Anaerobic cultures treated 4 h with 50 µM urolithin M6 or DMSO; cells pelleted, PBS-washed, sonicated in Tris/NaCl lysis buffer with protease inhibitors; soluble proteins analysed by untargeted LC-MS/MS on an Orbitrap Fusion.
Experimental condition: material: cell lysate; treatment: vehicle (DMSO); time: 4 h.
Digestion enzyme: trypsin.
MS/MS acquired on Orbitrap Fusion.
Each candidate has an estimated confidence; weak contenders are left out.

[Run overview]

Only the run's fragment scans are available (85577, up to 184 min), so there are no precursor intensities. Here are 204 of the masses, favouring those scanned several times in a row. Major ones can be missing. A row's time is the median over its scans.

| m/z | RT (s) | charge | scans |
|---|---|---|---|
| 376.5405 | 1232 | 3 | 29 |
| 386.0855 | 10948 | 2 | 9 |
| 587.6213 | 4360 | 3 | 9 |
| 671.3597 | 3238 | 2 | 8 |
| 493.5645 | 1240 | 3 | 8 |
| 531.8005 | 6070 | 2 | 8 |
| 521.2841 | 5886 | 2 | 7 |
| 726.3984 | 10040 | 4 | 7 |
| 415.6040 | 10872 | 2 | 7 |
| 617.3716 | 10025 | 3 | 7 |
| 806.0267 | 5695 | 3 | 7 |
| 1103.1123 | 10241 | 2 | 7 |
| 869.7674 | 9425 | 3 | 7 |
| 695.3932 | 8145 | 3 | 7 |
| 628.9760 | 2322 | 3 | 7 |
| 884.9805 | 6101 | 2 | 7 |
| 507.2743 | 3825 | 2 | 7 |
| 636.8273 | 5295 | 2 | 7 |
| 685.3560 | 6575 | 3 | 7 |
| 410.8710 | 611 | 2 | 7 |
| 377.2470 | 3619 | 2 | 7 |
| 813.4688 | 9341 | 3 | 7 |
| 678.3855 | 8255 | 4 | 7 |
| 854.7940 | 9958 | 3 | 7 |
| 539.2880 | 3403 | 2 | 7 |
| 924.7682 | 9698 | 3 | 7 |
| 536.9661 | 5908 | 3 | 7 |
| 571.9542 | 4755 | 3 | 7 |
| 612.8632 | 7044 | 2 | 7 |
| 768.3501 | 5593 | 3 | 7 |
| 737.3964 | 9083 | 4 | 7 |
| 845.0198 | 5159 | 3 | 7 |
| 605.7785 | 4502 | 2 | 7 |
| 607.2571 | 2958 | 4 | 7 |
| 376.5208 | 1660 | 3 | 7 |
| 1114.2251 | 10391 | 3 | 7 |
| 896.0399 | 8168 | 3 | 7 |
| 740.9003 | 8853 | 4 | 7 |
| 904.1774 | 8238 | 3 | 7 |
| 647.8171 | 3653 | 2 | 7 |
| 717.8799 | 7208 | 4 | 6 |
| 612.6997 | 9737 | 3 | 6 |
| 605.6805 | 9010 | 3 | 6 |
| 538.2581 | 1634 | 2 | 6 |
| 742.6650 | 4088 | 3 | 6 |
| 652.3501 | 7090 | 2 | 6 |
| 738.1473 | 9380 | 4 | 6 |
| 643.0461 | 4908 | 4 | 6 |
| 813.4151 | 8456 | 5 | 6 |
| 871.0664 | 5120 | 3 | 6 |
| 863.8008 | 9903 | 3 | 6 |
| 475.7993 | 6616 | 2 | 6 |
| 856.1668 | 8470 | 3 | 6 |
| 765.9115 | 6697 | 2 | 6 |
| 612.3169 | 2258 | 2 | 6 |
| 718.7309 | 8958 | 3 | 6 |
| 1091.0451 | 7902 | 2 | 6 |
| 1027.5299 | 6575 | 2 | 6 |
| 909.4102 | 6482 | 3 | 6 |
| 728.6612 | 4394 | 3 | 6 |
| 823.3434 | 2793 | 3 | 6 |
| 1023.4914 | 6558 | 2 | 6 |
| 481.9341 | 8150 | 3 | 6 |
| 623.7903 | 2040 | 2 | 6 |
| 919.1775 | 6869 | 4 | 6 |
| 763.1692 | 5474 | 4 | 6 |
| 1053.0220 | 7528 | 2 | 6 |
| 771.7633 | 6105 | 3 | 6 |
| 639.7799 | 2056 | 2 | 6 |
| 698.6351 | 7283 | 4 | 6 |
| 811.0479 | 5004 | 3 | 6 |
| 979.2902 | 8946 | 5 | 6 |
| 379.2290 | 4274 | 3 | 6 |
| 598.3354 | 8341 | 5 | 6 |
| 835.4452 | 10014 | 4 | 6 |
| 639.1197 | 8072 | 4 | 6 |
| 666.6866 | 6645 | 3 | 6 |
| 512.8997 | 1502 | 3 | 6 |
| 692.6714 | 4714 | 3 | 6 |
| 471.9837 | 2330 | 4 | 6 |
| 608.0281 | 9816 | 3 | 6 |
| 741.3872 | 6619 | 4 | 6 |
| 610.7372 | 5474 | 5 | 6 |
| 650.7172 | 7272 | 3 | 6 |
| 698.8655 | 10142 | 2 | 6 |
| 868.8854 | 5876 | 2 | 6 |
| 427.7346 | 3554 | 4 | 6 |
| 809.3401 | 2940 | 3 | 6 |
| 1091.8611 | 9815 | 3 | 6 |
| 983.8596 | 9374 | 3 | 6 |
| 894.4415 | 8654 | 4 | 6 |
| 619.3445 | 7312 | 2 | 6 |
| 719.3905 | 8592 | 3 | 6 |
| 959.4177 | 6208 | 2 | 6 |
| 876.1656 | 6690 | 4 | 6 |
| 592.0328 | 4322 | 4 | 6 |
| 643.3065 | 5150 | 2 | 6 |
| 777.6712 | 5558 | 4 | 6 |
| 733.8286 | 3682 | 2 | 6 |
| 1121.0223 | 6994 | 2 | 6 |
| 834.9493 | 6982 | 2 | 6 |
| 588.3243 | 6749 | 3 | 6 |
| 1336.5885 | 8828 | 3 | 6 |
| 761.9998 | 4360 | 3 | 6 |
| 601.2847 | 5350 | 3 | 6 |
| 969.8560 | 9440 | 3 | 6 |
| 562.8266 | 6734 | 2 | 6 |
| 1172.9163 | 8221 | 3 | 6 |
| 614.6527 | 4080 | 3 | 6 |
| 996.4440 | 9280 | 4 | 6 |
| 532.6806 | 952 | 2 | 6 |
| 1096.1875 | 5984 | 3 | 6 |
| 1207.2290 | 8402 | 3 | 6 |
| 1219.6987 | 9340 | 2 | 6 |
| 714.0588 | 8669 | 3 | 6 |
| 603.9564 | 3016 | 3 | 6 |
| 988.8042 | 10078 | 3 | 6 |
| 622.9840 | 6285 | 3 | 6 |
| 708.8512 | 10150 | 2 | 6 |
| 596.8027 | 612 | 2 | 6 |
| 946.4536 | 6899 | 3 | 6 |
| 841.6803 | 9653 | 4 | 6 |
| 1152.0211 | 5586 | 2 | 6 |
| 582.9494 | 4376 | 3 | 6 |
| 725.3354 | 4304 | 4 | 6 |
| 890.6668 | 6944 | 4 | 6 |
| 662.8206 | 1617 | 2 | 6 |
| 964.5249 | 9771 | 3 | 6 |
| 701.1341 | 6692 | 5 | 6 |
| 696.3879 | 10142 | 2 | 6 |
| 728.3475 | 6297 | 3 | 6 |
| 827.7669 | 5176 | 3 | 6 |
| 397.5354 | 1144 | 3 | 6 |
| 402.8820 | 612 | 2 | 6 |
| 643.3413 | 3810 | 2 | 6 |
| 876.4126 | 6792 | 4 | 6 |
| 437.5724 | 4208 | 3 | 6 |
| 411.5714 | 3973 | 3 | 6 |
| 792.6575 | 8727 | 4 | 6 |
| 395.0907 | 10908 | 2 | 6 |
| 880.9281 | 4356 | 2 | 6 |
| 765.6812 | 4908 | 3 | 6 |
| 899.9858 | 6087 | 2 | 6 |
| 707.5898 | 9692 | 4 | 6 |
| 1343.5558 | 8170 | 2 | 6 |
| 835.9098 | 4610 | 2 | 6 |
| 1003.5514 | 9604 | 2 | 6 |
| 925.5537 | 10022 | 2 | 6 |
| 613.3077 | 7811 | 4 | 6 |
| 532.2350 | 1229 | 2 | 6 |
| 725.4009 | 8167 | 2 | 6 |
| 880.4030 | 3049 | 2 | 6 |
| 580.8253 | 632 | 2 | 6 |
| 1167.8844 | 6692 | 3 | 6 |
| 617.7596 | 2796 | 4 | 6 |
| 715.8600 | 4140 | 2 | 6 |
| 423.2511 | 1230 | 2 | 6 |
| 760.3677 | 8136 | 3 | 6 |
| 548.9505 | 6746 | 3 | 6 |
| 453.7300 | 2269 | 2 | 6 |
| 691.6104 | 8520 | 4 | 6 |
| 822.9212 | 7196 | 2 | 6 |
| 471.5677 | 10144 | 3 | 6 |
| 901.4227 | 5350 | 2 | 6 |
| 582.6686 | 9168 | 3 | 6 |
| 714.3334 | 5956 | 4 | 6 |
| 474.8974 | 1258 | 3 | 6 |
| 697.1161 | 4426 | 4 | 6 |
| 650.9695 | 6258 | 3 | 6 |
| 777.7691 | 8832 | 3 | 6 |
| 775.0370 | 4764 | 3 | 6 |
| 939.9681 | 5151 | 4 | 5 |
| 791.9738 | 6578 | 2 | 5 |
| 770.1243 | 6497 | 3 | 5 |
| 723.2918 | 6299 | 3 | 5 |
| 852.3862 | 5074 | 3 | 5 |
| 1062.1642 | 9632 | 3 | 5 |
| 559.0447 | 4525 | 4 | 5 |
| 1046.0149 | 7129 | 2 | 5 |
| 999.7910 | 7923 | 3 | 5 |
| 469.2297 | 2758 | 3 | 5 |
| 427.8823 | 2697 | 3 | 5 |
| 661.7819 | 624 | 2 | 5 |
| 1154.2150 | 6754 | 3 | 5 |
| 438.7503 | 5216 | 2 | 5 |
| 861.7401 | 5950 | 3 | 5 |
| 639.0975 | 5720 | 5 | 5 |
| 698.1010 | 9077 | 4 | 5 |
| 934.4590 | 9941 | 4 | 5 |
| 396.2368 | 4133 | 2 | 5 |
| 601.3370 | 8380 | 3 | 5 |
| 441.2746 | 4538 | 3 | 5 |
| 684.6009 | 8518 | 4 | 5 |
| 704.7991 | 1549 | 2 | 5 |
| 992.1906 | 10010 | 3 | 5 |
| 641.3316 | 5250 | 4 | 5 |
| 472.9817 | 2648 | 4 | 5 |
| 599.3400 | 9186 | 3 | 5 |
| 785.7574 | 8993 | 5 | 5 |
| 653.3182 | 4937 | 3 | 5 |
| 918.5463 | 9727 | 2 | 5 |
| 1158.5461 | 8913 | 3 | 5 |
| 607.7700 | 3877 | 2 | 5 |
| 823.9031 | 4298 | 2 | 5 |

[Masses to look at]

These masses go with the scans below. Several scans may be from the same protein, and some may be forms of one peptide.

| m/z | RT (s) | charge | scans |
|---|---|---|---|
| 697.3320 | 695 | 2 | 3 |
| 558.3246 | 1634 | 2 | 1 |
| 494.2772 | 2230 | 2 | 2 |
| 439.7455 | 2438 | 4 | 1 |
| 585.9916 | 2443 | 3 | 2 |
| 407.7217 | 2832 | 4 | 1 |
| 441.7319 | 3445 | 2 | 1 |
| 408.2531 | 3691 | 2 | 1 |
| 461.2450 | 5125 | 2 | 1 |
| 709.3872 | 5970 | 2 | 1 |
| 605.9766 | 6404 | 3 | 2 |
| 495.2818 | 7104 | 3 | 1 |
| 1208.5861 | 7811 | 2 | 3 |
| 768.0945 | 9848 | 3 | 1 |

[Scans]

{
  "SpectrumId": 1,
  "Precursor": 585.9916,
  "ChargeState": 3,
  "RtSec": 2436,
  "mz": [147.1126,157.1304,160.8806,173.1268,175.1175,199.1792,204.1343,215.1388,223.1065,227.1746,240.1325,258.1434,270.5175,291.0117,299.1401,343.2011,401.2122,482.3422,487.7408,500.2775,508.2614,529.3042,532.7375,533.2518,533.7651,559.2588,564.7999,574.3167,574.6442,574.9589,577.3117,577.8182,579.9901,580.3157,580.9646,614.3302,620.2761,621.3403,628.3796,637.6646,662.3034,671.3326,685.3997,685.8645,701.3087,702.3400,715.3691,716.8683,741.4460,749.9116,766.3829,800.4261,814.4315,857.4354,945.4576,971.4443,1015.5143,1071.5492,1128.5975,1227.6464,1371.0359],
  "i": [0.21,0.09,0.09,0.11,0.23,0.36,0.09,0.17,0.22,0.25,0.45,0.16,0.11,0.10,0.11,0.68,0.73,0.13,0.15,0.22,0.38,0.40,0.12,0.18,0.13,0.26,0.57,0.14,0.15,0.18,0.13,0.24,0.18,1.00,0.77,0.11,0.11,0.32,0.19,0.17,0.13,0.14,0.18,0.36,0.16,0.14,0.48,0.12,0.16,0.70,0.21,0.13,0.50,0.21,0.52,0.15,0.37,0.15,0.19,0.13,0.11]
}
Annotation: 175.1175 (y1 +R); 401.2122 (y3 +PE); 529.3042 (y4 +K); 628.3796 (y5 +V); 685.3997 (y6 +G); 343.2011 (y6^2); 800.4261 (y7 +D); 857.4354 (y8 +G); 1015.5143 (y10 +GT); 508.2614 (y10^2); 621.3403 (y12^2 +IL); 685.8645 (y13^2 +E); 749.9116 (y14^2 +K); 500.2775 (y14^3); 814.4315 (y15^2 +E); 258.1434 (b2 +KE); 741.4460 (b6); 1071.5492 (b10); 1128.5975 (b11 +G); 564.7999 (b11^2); 1227.6464 (b12 +V); 614.3302 (b12^2); 240.1325 (b2-18); 579.9901 (parent-18^3); 580.3157 (parent-17^3); 199.1792 (internal-IL-28); 227.1746 (internal-IL)
Best candidate: KEKEILGTGDGVKPER, probability 0.99
Protein: Zinc-ribbon domain-containing protein (CLOSTASPAR_02758, C0D0H2, [Clostridium] asparagiforme)

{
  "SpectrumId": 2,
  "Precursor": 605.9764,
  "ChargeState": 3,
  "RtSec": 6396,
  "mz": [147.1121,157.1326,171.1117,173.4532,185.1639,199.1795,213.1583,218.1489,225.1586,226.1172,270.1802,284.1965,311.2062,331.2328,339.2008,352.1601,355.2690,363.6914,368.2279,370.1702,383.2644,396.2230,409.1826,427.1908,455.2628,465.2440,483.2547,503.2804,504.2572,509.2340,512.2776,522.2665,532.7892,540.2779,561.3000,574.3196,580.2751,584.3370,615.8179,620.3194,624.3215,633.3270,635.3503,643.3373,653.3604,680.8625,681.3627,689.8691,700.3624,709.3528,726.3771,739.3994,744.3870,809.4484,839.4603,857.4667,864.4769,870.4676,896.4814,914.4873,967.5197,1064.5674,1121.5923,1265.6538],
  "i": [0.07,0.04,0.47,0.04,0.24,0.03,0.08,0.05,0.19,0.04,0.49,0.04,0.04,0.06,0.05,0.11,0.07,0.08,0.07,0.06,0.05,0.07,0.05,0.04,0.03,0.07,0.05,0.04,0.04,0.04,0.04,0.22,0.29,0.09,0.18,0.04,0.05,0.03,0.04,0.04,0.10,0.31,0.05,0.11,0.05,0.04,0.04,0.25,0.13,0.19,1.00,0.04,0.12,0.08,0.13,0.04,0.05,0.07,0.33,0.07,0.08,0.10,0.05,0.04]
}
Annotation: no assignments
Best candidate: unassigned

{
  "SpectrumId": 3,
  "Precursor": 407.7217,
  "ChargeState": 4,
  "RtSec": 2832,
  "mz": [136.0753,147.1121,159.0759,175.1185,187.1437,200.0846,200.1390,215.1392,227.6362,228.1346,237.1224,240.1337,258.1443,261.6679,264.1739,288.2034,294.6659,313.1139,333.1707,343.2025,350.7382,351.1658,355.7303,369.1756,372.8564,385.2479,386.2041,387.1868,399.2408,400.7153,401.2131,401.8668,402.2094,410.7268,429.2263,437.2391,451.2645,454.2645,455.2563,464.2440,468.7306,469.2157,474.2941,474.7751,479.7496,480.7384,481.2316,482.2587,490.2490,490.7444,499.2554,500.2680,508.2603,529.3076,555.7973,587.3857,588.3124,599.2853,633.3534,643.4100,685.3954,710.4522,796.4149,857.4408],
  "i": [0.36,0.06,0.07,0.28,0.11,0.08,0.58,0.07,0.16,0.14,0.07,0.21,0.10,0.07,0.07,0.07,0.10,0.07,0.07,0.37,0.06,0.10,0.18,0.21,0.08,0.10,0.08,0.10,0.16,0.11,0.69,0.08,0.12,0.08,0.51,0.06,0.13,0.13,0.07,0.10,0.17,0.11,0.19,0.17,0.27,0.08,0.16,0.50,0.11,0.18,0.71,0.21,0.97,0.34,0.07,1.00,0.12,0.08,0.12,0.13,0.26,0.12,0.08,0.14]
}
Against scan 1, the neutral mass is about 128.10 Da lighter. Shared peaks include scan 1's y1, y3, y4, y6, y6^2, y8 and y10^2.
Annotation: 175.1185 (y1 +R); 401.2131 (y3 +PE); 529.3076 (y4 +K); 685.3954 (y6 +GV); 343.2025 (y6^2); 400.7153 (y7^2 +D); 857.4408 (y8 +G); 429.2263 (y8^2); 479.7496 (y9^2 +T); 508.2603 (y10^2 +G); 258.1443 (b2 +EK); 387.1868 (b3 +E); 500.2680 (b4 +I); 499.2554 (y10-18^2); 555.7973 (y11-18^2); 240.1337 (b2-18); 369.1756 (b3-18); 482.2587 (b4-18); 159.0759 (internal-GT); 454.2645 (internal-VKPE)
Best candidate: EKEILGTGDGVKPER, probability 0.99
Protein: Zinc-ribbon domain-containing protein (CLOSTASPAR_02758, C0D0H2, [Clostridium] asparagiforme)

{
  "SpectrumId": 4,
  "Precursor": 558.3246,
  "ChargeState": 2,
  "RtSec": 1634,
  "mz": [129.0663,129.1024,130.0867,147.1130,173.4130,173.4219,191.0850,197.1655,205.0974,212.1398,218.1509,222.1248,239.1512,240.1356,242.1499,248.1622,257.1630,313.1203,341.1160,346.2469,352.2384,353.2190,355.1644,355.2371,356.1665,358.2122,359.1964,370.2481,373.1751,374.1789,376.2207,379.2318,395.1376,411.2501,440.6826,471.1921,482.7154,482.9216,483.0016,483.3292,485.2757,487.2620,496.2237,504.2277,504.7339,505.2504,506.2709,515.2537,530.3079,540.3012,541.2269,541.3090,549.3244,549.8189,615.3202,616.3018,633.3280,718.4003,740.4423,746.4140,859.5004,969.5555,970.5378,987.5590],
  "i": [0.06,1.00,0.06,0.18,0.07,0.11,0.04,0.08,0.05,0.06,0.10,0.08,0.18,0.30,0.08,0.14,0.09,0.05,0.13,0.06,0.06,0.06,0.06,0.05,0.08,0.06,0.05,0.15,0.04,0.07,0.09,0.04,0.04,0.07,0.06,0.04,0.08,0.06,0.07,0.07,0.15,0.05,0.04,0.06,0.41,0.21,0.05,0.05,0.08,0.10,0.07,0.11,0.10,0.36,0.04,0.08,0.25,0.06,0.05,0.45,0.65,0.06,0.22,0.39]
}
Annotation: 147.1130 (y1 +K); 248.1622 (y2 +T); 376.2207 (y3 +Q); 633.3280 (y5 +QE); 746.4140 (y6 +I); 859.5004 (y7 +I); 987.5590 (y8 +Q); 257.1630 (b2 +KQ); 370.2481 (b3 +I); 483.3292 (b4 +I); 740.4423 (b6 +QE); 969.5555 (b8 +QT); 485.2757 (b8^2); 129.1024 (y1-18); 130.0867 (y1-17); 358.2122 (y3-18); 359.1964 (y3-17); 487.2620 (y4-18); 615.3202 (y5-18); 616.3018 (y5-17); 970.5378 (y8-17); 239.1512 (b2-18); 240.1356 (b2-17); 352.2384 (b3-18); 353.2190 (b3-17); 549.3244 (parent-18^2); 549.8189 (parent-17^2); 242.1499 (internal-QI); 355.2371 (internal-QII)
Best candidate: KQIIQEQTK, probability 0.99
Protein: Zinc-ribbon domain-containing protein (CLOSTASPAR_02758, C0D0H2, [Clostridium] asparagiforme)

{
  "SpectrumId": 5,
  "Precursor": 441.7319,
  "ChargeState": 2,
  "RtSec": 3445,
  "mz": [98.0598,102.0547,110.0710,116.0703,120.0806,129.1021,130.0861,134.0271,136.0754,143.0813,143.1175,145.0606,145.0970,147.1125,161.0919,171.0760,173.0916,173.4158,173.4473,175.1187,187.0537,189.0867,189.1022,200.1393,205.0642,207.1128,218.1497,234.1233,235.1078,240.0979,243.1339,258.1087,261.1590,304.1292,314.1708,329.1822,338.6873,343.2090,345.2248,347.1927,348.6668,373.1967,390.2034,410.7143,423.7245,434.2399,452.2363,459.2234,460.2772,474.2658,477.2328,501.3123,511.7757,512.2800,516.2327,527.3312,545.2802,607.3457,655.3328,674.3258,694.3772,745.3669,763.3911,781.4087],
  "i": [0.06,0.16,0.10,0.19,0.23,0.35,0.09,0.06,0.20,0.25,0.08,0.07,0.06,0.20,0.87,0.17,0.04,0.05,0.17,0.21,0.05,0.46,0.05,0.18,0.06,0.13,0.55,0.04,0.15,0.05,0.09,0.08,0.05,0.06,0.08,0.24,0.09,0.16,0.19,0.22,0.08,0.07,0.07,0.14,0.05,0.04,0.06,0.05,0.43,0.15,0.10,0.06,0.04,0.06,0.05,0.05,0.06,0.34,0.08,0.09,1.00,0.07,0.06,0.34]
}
Annotation: 147.1125 (y1 +K); 218.1497 (y2 +A); 347.1927 (y3 +E); 460.2772 (y4 +L); 607.3457 (y5 +F); 694.3772 (y6 +S); 781.4087 (y7 +S); 189.0867 (b2 +TS); 129.1021 (y1-18); 130.0861 (y1-17); 200.1393 (y2-18); 329.1822 (y3-18); 338.6873 (y6-18^2); 763.3911 (y7-18); 171.0760 (b2-18); 258.1087 (b3-18); 161.0919 (a2); 207.1128 (internal-SF-28); 235.1078 (internal-SF); 243.1339 (internal-LE); 261.1590 (internal-FL); 314.1708 (internal-LEA); 390.2034 (internal-FLE); 477.2328 (internal-SFLE); 102.0547 (Imm-E); 120.0806 (Imm-F)
Best candidate: TSSFLEAK, probability 0.99
Protein: Zinc-ribbon domain-containing protein (CLOSTASPAR_02758, C0D0H2, [Clostridium] asparagiforme)

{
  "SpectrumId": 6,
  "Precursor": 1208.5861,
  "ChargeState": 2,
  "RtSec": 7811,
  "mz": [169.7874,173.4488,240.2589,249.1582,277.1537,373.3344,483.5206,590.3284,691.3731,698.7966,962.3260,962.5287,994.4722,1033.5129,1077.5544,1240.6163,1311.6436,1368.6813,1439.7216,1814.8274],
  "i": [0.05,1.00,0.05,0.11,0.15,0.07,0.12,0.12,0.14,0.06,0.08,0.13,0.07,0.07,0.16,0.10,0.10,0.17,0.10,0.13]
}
Annotation: 590.3284 (y5); 691.3731 (y6 +T); 962.5287 (y9 +GTI); 1077.5544 (y10 +D); 1240.6163 (y11 +Y); 1311.6436 (y12 +A); 1368.6813 (y13 +G); 1439.7216 (y14 +A); 277.1537 (b2 +YL); 249.1582 (a2)
Best candidate: YLINVDGSDAGAYDGTITSGWIK, probability 0.90
Protein: Choline-binding protein (GPL26_29640, A0AA41FL10, Enterocloster citroniae)

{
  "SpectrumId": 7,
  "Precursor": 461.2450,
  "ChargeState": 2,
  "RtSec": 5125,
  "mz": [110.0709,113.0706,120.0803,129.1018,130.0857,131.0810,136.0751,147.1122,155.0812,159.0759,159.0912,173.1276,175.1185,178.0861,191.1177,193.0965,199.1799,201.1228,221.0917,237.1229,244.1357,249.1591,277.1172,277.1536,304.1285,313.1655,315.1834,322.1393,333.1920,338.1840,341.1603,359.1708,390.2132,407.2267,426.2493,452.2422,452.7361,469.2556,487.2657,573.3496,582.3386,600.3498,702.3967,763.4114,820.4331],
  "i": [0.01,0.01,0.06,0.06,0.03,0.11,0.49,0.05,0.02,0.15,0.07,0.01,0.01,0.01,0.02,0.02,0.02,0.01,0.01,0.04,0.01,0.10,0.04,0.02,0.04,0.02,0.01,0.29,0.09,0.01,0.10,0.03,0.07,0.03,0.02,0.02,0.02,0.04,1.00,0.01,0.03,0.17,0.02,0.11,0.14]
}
Annotation: 147.1122 (y1 +K); 333.1920 (y2 +W); 390.2132 (y3 +G); 487.2657 (y4 +P); 244.1357 (y4^2); 600.3498 (y5 +I); 763.4114 (y6 +Y); 820.4331 (y7 +G); 159.0759 (b2 +TG); 322.1393 (b3 +Y); 129.1018 (y1-18); 130.0857 (y1-17); 315.1834 (y2-18); 469.2556 (y4-18); 304.1285 (b3-18); 131.0810 (a2); 452.2422 (parent-18^2); 155.0812 (internal-PG); 193.0965 (internal-GY-28); 221.0917 (internal-GY); 249.1591 (internal-YI-28); 277.1536 (internal-YI); 341.1603 (internal-PGW); 136.0751 (Imm-Y); 159.0912 (Imm-W)
Best candidate: TGYIPGWK, probability 0.99
Protein: Choline-binding protein (GPL26_29640, A0AA41FL10, Enterocloster citroniae)

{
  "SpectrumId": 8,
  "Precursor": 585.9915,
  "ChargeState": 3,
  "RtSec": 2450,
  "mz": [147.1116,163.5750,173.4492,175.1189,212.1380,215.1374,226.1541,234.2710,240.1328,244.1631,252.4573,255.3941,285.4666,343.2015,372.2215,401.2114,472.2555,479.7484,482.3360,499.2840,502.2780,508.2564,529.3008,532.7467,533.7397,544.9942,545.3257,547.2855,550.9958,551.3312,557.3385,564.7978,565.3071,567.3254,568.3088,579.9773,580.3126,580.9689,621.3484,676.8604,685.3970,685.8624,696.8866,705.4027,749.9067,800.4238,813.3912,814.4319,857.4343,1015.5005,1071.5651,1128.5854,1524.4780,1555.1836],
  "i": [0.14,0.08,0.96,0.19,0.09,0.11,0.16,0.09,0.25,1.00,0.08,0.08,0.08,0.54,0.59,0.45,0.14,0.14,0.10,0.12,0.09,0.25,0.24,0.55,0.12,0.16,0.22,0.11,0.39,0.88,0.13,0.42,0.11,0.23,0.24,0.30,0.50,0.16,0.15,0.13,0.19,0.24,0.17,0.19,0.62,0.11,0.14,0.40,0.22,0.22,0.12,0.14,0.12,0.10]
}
Same precursor as scan 1 and at about the same time. The peaks in common include that scan's y7, y8, y10, y10^2, y12^2, y13^2, y14^2 and y15^2.
Annotation: 175.1189 (y1 +R); 401.2114 (y3 +PE); 529.3008 (y4 +K); 685.3970 (y6 +GV); 343.2015 (y6^2); 800.4238 (y7 +D); 857.4343 (y8 +G); 479.7484 (y9^2 +T); 1015.5005 (y10 +G); 508.2564 (y10^2); 621.3484 (y12^2 +IL); 685.8624 (y13^2 +E); 749.9067 (y14^2 +K); 814.4319 (y15^2 +E); 1071.5651 (b10); 1128.5854 (b11 +G); 564.7978 (b11^2); 676.8604 (y13-18^2); 240.1328 (b2-18); 579.9773 (parent-18^3); 580.3126 (parent-17^3); 226.1541 (internal-KP)
Best candidate: KEKEILGTGDGVKPER, probability 0.99
Protein: Zinc-ribbon domain-containing protein (CLOSTASPAR_02758, C0D0H2, [Clostridium] asparagiforme)

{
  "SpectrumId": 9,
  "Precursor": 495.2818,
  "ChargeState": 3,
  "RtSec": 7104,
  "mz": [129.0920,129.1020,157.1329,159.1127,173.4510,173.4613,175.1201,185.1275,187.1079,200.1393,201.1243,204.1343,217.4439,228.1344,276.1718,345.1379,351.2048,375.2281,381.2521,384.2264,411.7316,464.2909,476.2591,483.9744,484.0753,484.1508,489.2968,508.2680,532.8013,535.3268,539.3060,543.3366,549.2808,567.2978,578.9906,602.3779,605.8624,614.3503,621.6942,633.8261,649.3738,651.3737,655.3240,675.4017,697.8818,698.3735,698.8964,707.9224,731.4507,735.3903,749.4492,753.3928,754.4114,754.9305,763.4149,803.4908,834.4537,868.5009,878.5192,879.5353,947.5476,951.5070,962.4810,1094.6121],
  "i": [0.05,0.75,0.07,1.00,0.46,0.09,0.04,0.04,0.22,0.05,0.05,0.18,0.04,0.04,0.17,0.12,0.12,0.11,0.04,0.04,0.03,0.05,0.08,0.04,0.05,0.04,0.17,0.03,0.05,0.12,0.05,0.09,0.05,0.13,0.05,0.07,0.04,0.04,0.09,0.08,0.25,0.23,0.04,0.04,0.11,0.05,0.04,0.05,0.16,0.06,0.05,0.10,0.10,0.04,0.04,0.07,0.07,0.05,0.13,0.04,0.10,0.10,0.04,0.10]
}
Annotation: 204.1343 (y2 +KG); 351.2048 (y3 +F); 464.2909 (y4 +L); 535.3268 (y5 +A); 731.4507 (y7 +PV); 878.5192 (y8 +F); 605.8624 (y11^2 +GFK); 649.3738 (y12^2 +S); 698.8964 (y13^2 +V); 187.1079 (b2 +SV); 753.3928 (b7); 735.3903 (b7-18); 159.1127 (a2); 381.2521 (internal-PVAL)
Best candidate: SVSGFKFPVALFKG, probability 0.99
Protein: Glycosyltransferase family 1 protein (ABID13_002330, A0ABV2FXF3, Enterocloster citroniae)

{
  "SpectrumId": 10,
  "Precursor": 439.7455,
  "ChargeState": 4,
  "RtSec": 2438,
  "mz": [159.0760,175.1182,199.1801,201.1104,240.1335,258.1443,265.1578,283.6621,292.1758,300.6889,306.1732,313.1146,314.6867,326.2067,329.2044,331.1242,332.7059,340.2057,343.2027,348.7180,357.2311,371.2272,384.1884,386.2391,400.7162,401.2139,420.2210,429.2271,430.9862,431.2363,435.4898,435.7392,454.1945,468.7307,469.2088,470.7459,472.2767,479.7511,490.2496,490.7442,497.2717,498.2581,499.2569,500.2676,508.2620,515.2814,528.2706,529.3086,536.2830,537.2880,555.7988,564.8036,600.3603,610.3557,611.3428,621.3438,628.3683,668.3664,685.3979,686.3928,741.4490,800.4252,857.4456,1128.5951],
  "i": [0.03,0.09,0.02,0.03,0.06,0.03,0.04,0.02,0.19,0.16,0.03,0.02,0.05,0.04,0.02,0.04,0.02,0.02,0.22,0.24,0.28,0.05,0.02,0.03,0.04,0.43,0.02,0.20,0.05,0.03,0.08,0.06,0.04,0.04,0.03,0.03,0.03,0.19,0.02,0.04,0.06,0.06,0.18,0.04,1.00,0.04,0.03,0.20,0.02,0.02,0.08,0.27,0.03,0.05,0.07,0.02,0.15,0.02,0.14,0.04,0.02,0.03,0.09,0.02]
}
The same neutral mass as scan 1, in a different charge state and at about the same time. Recurring here: that scan's y3, y4, y6, y6^2, y7, y8, y10^2 and y12^2.
Annotation: 175.1182 (y1 +R); 401.2139 (y3 +PE); 201.1104 (y3^2); 529.3086 (y4 +K); 265.1578 (y4^2); 685.3979 (y6 +GV); 343.2027 (y6^2); 800.4252 (y7 +D); 400.7162 (y7^2); 857.4456 (y8 +G); 429.2271 (y8^2); 479.7511 (y9^2 +T); 508.2620 (y10^2 +G); 621.3438 (y12^2 +IL); 258.1443 (b2 +KE); 386.2391 (b3 +K); 515.2814 (b4 +E); 628.3683 (b5 +I); 314.6867 (b5^2); 741.4490 (b6 +L); 371.2272 (b6^2); 536.2830 (b10^2); 1128.5951 (b11 +G); 384.1884 (y3-17); 668.3664 (y6-17); 420.2210 (y8-18^2); 470.7459 (y9-18^2); 499.2569 (y10-18^2); 240.1335 (b2-18); 497.2717 (b4-18); 498.2581 (b4-17); 610.3557 (b5-18); 611.3428 (b5-17); 306.1732 (b5-17^2); 435.4898 (parent-17^4); 159.0760 (internal-GT); 331.1242 (internal-GTGD); 500.2676 (internal-EKEI); 435.7392 (parent-17^4+i)
Best candidate: KEKEILGTGDGVKPER, probability 0.99
Protein: Zinc-ribbon domain-containing protein (CLOSTASPAR_02758, C0D0H2, [Clostridium] asparagiforme)

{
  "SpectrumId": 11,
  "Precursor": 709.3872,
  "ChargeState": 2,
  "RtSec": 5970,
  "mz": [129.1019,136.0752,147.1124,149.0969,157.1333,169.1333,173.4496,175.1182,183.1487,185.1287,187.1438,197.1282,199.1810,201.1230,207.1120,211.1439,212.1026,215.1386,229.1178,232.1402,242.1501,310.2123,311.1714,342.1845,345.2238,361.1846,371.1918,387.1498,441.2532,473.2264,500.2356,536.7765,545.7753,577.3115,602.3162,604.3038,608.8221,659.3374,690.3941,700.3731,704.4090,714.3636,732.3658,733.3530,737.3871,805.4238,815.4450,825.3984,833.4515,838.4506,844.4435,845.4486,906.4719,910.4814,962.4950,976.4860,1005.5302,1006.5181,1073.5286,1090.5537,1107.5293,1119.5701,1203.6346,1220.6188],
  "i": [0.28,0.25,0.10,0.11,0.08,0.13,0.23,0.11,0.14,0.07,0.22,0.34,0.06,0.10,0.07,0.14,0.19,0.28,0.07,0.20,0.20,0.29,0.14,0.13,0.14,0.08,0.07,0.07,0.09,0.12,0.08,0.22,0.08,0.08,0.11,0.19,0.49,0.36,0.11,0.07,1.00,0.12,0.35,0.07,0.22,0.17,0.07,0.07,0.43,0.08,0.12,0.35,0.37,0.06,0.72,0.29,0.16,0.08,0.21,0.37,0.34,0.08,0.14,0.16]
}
Annotation: 175.1182 (y1 +R); 232.1402 (y2 +G); 345.2238 (y3 +L); 704.4090 (y6 +PYV); 833.4515 (y7 +E); 962.4950 (y8 +E); 1090.5537 (y9 +Q); 545.7753 (y9^2); 1203.6346 (y10 +L); 602.3162 (y10^2); 215.1386 (b2 +LT); 714.3636 (b6); 815.4450 (y7-18); 1073.5286 (y9-17); 536.7765 (y9-18^2); 197.1282 (b2-18); 310.2123 (b3-18); 187.1438 (a2); 700.3731 (parent-18^2); 242.1501 (internal-LQ); 371.1918 (internal-LQE); 387.1498 (internal-QEE); 500.2356 (internal-LQEE); 136.0752 (Imm-Y)
Best candidate: LTLQEEPYVLGR, probability 0.99
Protein: RNA helicase (CLOSTASPAR_00455, C0CU06, [Clostridium] asparagiforme)

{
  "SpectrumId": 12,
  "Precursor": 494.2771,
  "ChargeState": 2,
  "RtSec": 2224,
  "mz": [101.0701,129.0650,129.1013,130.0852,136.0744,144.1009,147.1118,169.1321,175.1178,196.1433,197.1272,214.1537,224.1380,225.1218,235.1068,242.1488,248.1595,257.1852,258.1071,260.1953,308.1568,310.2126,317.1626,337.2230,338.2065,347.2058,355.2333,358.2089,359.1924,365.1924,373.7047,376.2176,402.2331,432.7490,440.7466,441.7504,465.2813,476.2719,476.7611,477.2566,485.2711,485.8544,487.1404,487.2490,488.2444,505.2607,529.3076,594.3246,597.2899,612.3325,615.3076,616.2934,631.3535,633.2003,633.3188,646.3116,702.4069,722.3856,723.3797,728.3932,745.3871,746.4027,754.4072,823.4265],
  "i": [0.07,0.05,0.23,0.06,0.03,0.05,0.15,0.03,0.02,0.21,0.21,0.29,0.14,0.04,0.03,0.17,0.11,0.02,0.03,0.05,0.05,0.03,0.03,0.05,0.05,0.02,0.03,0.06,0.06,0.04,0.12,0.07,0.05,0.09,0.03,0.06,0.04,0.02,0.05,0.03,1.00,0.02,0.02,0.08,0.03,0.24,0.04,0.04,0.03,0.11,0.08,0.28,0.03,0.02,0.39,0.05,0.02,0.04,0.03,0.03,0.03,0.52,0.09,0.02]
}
Relative to scan 4, the neutral mass is about 128.10 Da lighter. Shared peaks include that scan's y1, y2, y3, y5 and y6. Moved by the same mass: that scan's b3 to 242.1488 (b2 here), b4 to 355.2333 (b3 here), b6 to 612.3325 (b5 here).
Annotation: 147.1118 (y1 +K); 248.1595 (y2 +T); 376.2176 (y3 +Q); 505.2607 (y4 +E); 633.3188 (y5 +Q); 317.1626 (y5^2); 746.4027 (y6 +I); 373.7047 (y6^2); 242.1488 (b2 +QI); 355.2333 (b3 +I); 612.3325 (b5 +QE); 129.1013 (y1-18); 130.0852 (y1-17); 358.2089 (y3-18); 359.1924 (y3-17); 487.2490 (y4-18); 615.3076 (y5-18); 616.2934 (y5-17); 308.1568 (y5-18^2); 728.3932 (y6-18); 365.1924 (y6-17^2); 224.1380 (b2-18); 225.1218 (b2-17); 337.2230 (b3-18); 338.2065 (b3-17); 465.2813 (b4-18); 594.3246 (b5-18); 722.3856 (b6-18); 823.4265 (b7-18); 101.0701 (a1); 214.1537 (a2); 485.2711 (parent-18^2); 258.1071 (internal-QE)
Best candidate: QIIQEQTK, probability 0.99
Protein: Zinc-ribbon domain-containing protein (CLOSTASPAR_02758, C0D0H2, [Clostridium] asparagiforme)

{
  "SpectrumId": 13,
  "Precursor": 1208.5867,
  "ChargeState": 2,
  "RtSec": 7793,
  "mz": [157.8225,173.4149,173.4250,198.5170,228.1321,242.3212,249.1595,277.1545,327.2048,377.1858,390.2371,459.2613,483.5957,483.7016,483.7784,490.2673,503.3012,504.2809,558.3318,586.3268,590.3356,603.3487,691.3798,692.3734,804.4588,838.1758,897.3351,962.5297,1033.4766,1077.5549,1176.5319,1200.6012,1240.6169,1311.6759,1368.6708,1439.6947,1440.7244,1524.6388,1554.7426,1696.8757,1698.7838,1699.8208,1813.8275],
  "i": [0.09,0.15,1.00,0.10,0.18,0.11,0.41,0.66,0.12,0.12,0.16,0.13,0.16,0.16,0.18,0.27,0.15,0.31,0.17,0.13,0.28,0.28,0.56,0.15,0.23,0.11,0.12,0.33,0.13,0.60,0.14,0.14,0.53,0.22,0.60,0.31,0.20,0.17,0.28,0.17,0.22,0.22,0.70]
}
Same precursor as scan 6 and at about the same time. Recurring here: scan 6's b2, y5, y6, y9, y10, y11, y13 and y14.
Annotation: 503.3012 (y4); 590.3356 (y5 +S); 691.3798 (y6 +T); 804.4588 (y7 +I); 962.5297 (y9 +GT); 1077.5549 (y10 +D); 1240.6169 (y11 +Y); 1311.6759 (y12 +A); 1368.6708 (y13 +G); 1439.6947 (y14 +A); 1554.7426 (y15 +D); 1698.7838 (y17 +GS); 1813.8275 (y18 +D); 277.1545 (b2 +YL); 390.2371 (b3 +I); 504.2809 (b4 +N); 603.3487 (b5 +V); 1176.5319 (b12); 586.3268 (b5-17); 249.1595 (a2); 228.1321 (internal-IN); 327.2048 (internal-INV)
Best candidate: YLINVDGSDAGAYDGTITSGWIK, probability 0.99
Protein: Choline-binding protein (GPL26_29640, A0AA41FL10, Enterocloster citroniae)

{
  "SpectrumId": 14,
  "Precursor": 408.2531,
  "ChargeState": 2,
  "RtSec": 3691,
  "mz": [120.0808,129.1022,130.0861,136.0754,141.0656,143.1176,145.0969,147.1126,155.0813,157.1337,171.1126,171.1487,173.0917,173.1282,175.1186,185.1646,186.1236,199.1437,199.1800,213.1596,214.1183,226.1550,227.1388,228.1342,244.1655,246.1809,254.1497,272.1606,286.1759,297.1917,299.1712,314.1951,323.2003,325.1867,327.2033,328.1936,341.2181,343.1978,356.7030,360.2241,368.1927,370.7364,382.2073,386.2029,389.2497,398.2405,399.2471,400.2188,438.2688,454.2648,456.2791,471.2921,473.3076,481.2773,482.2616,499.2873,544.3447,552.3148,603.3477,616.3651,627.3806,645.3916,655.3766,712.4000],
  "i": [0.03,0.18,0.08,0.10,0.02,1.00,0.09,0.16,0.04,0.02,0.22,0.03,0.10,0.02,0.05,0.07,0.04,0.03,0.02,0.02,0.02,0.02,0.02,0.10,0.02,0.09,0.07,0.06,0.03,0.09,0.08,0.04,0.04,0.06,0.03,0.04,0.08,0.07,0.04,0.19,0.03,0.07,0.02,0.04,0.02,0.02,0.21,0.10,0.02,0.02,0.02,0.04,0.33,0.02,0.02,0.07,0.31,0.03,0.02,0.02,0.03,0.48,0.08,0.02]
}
Annotation: 147.1126 (y1 +K); 246.1809 (y2 +V); 360.2241 (y3 +N); 473.3076 (y4 +I); 544.3447 (y5 +A); 645.3916 (y6 +T); 323.2003 (y6^2); 171.1126 (b2 +GL); 272.1606 (b3 +T); 343.1978 (b4 +A); 456.2791 (b5 +I); 129.1022 (y1-18); 130.0861 (y1-17); 627.3806 (y6-18); 314.1951 (y6-18^2); 370.7364 (y7-18^2); 254.1497 (b3-18); 325.1867 (b4-18); 438.2688 (b5-18); 552.3148 (b6-18); 143.1176 (a2); 244.1655 (a3); 399.2471 (parent-18^2); 145.0969 (internal-TA-28); 155.0813 (internal-TA-18); 173.0917 (internal-TA); 186.1236 (internal-NV-28); 214.1183 (internal-NV); 228.1342 (internal-IN); 286.1759 (internal-LTA); 299.1712 (internal-AIN); 327.2033 (internal-INV); 398.2405 (internal-AINV); 400.2188 (internal-TAIN)
Best candidate: GLTAINVK, probability 0.99
Protein: Zinc-ribbon domain-containing protein (CLOSTASPAR_02758, C0D0H2, [Clostridium] asparagiforme)

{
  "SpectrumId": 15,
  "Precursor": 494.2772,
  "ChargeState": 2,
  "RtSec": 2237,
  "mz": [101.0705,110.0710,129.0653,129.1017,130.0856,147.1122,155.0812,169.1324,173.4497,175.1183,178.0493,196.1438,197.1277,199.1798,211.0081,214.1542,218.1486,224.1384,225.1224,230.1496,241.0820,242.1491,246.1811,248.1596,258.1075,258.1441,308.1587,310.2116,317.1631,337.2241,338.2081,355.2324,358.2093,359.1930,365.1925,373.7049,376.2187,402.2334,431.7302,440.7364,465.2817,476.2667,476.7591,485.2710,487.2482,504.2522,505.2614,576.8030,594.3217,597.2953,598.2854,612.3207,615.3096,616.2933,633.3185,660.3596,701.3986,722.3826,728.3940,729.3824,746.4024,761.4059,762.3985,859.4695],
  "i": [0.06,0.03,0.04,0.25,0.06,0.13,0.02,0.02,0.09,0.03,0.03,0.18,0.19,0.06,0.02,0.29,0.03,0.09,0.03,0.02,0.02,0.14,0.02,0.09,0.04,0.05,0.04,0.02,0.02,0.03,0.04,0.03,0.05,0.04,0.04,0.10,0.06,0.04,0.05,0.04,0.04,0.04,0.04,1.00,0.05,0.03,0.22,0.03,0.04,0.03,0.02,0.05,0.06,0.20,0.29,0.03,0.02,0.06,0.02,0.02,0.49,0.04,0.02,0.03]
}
Same precursor as scan 12 and at about the same time. Recurring here: scan 12's y1, y2, y3, y4, y5, y5^2, y6 and y6^2.
Annotation: 147.1122 (y1 +K); 248.1596 (y2 +T); 376.2187 (y3 +Q); 505.2614 (y4 +E); 633.3185 (y5 +Q); 317.1631 (y5^2); 746.4024 (y6 +I); 373.7049 (y6^2); 242.1491 (b2 +QI); 355.2324 (b3 +I); 129.1017 (y1-18); 130.0856 (y1-17); 230.1496 (y2-18); 358.2093 (y3-18); 359.1930 (y3-17); 487.2482 (y4-18); 615.3096 (y5-18); 616.2933 (y5-17); 308.1587 (y5-18^2); 728.3940 (y6-18); 729.3824 (y6-17); 365.1925 (y6-17^2); 224.1384 (b2-18); 225.1224 (b2-17); 337.2241 (b3-18); 338.2081 (b3-17); 465.2817 (b4-18); 594.3217 (b5-18); 722.3826 (b6-18); 101.0705 (a1); 214.1542 (a2); 485.2710 (parent-18^2); 258.1075 (internal-QE)
Best candidate: QIIQEQTK, probability 0.99
Protein: Zinc-ribbon domain-containing protein (CLOSTASPAR_02758, C0D0H2, [Clostridium] asparagiforme)

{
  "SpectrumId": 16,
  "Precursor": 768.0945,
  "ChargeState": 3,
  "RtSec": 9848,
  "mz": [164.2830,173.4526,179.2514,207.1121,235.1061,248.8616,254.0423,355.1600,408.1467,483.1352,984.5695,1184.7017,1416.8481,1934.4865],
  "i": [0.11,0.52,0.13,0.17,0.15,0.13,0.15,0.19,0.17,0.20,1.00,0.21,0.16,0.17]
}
Annotation: 984.5695 (y9); 1184.7017 (y11 +SL); 235.1061 (b2 +AY); 207.1121 (a2); 355.1600 (internal-PEQ)
Best candidate: AYVGFPEQLLSLPAQIDTLVK, probability 0.60
Protein: RNA helicase (CLOSTASPAR_00455, C0CU06, [Clostridium] asparagiforme), if the peptide is right

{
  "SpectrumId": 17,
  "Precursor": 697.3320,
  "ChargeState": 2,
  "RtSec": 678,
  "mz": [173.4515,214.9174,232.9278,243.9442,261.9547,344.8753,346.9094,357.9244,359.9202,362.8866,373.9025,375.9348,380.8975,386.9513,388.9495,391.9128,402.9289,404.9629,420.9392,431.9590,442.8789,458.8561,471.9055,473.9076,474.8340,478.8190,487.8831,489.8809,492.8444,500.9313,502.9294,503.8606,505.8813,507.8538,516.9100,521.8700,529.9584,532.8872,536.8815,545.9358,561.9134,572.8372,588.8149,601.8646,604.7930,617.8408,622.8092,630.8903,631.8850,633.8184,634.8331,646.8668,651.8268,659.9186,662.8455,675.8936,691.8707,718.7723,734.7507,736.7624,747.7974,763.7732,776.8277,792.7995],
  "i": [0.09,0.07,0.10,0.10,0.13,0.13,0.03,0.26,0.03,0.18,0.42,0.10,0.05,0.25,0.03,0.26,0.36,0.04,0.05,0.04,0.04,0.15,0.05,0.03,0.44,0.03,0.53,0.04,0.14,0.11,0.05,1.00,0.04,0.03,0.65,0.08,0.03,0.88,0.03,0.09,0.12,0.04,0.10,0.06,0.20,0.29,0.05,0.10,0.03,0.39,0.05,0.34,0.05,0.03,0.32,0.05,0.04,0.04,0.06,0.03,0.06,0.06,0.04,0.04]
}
Annotation: no assignments
Best candidate: no confident match

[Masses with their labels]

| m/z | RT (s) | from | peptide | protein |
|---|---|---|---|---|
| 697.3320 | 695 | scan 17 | unknown | - |
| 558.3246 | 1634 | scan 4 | KQIIQEQTK | Zinc-ribbon domain-containing protein (C0D0H2) |
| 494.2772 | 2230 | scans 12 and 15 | QIIQEQTK | Zinc-ribbon domain-containing protein (C0D0H2) |
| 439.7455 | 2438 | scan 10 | KEKEILGTGDGVKPER | Zinc-ribbon domain-containing protein (C0D0H2) |
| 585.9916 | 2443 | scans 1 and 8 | KEKEILGTGDGVKPER | Zinc-ribbon domain-containing protein (C0D0H2) |
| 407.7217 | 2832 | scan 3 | EKEILGTGDGVKPER | Zinc-ribbon domain-containing protein (C0D0H2) |
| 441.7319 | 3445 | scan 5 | TSSFLEAK | Zinc-ribbon domain-containing protein (C0D0H2) |
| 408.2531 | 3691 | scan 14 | GLTAINVK | Zinc-ribbon domain-containing protein (C0D0H2) |
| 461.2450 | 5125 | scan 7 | TGYIPGWK | Choline-binding protein (A0AA41FL10) |
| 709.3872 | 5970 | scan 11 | LTLQEEPYVLGR | RNA helicase (C0CU06) |
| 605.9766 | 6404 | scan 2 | unknown | - |
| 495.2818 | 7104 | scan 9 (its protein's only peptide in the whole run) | SVSGFKFPVALFKG | Glycosyltransferase family 1 protein (A0ABV2FXF3) (rests on one peptide) |
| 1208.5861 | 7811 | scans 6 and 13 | YLINVDGSDAGAYDGTITSGWIK | Choline-binding protein (A0AA41FL10) |
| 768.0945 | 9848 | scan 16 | AYVGFPEQLLSLPAQIDTLVK (uncertain) | RNA helicase (C0CU06), if the peptide is right |

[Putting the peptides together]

- Scans 1, 3, 4, 5, 8, 10, 12, 14 and 15: 6 peptides of Zinc-ribbon domain-containing protein (CLOSTASPAR_02758, C0D0H2, [Clostridium] asparagiforme). These scans cover residues 16-31, 81-89 and 97-112 of its 137 residues.
- Scans 6, 7 and 13: 2 peptides of Choline-binding protein (GPL26_29640, A0AA41FL10, Enterocloster citroniae). These scans cover residues 157-179 and 233-240 of its 319 residues.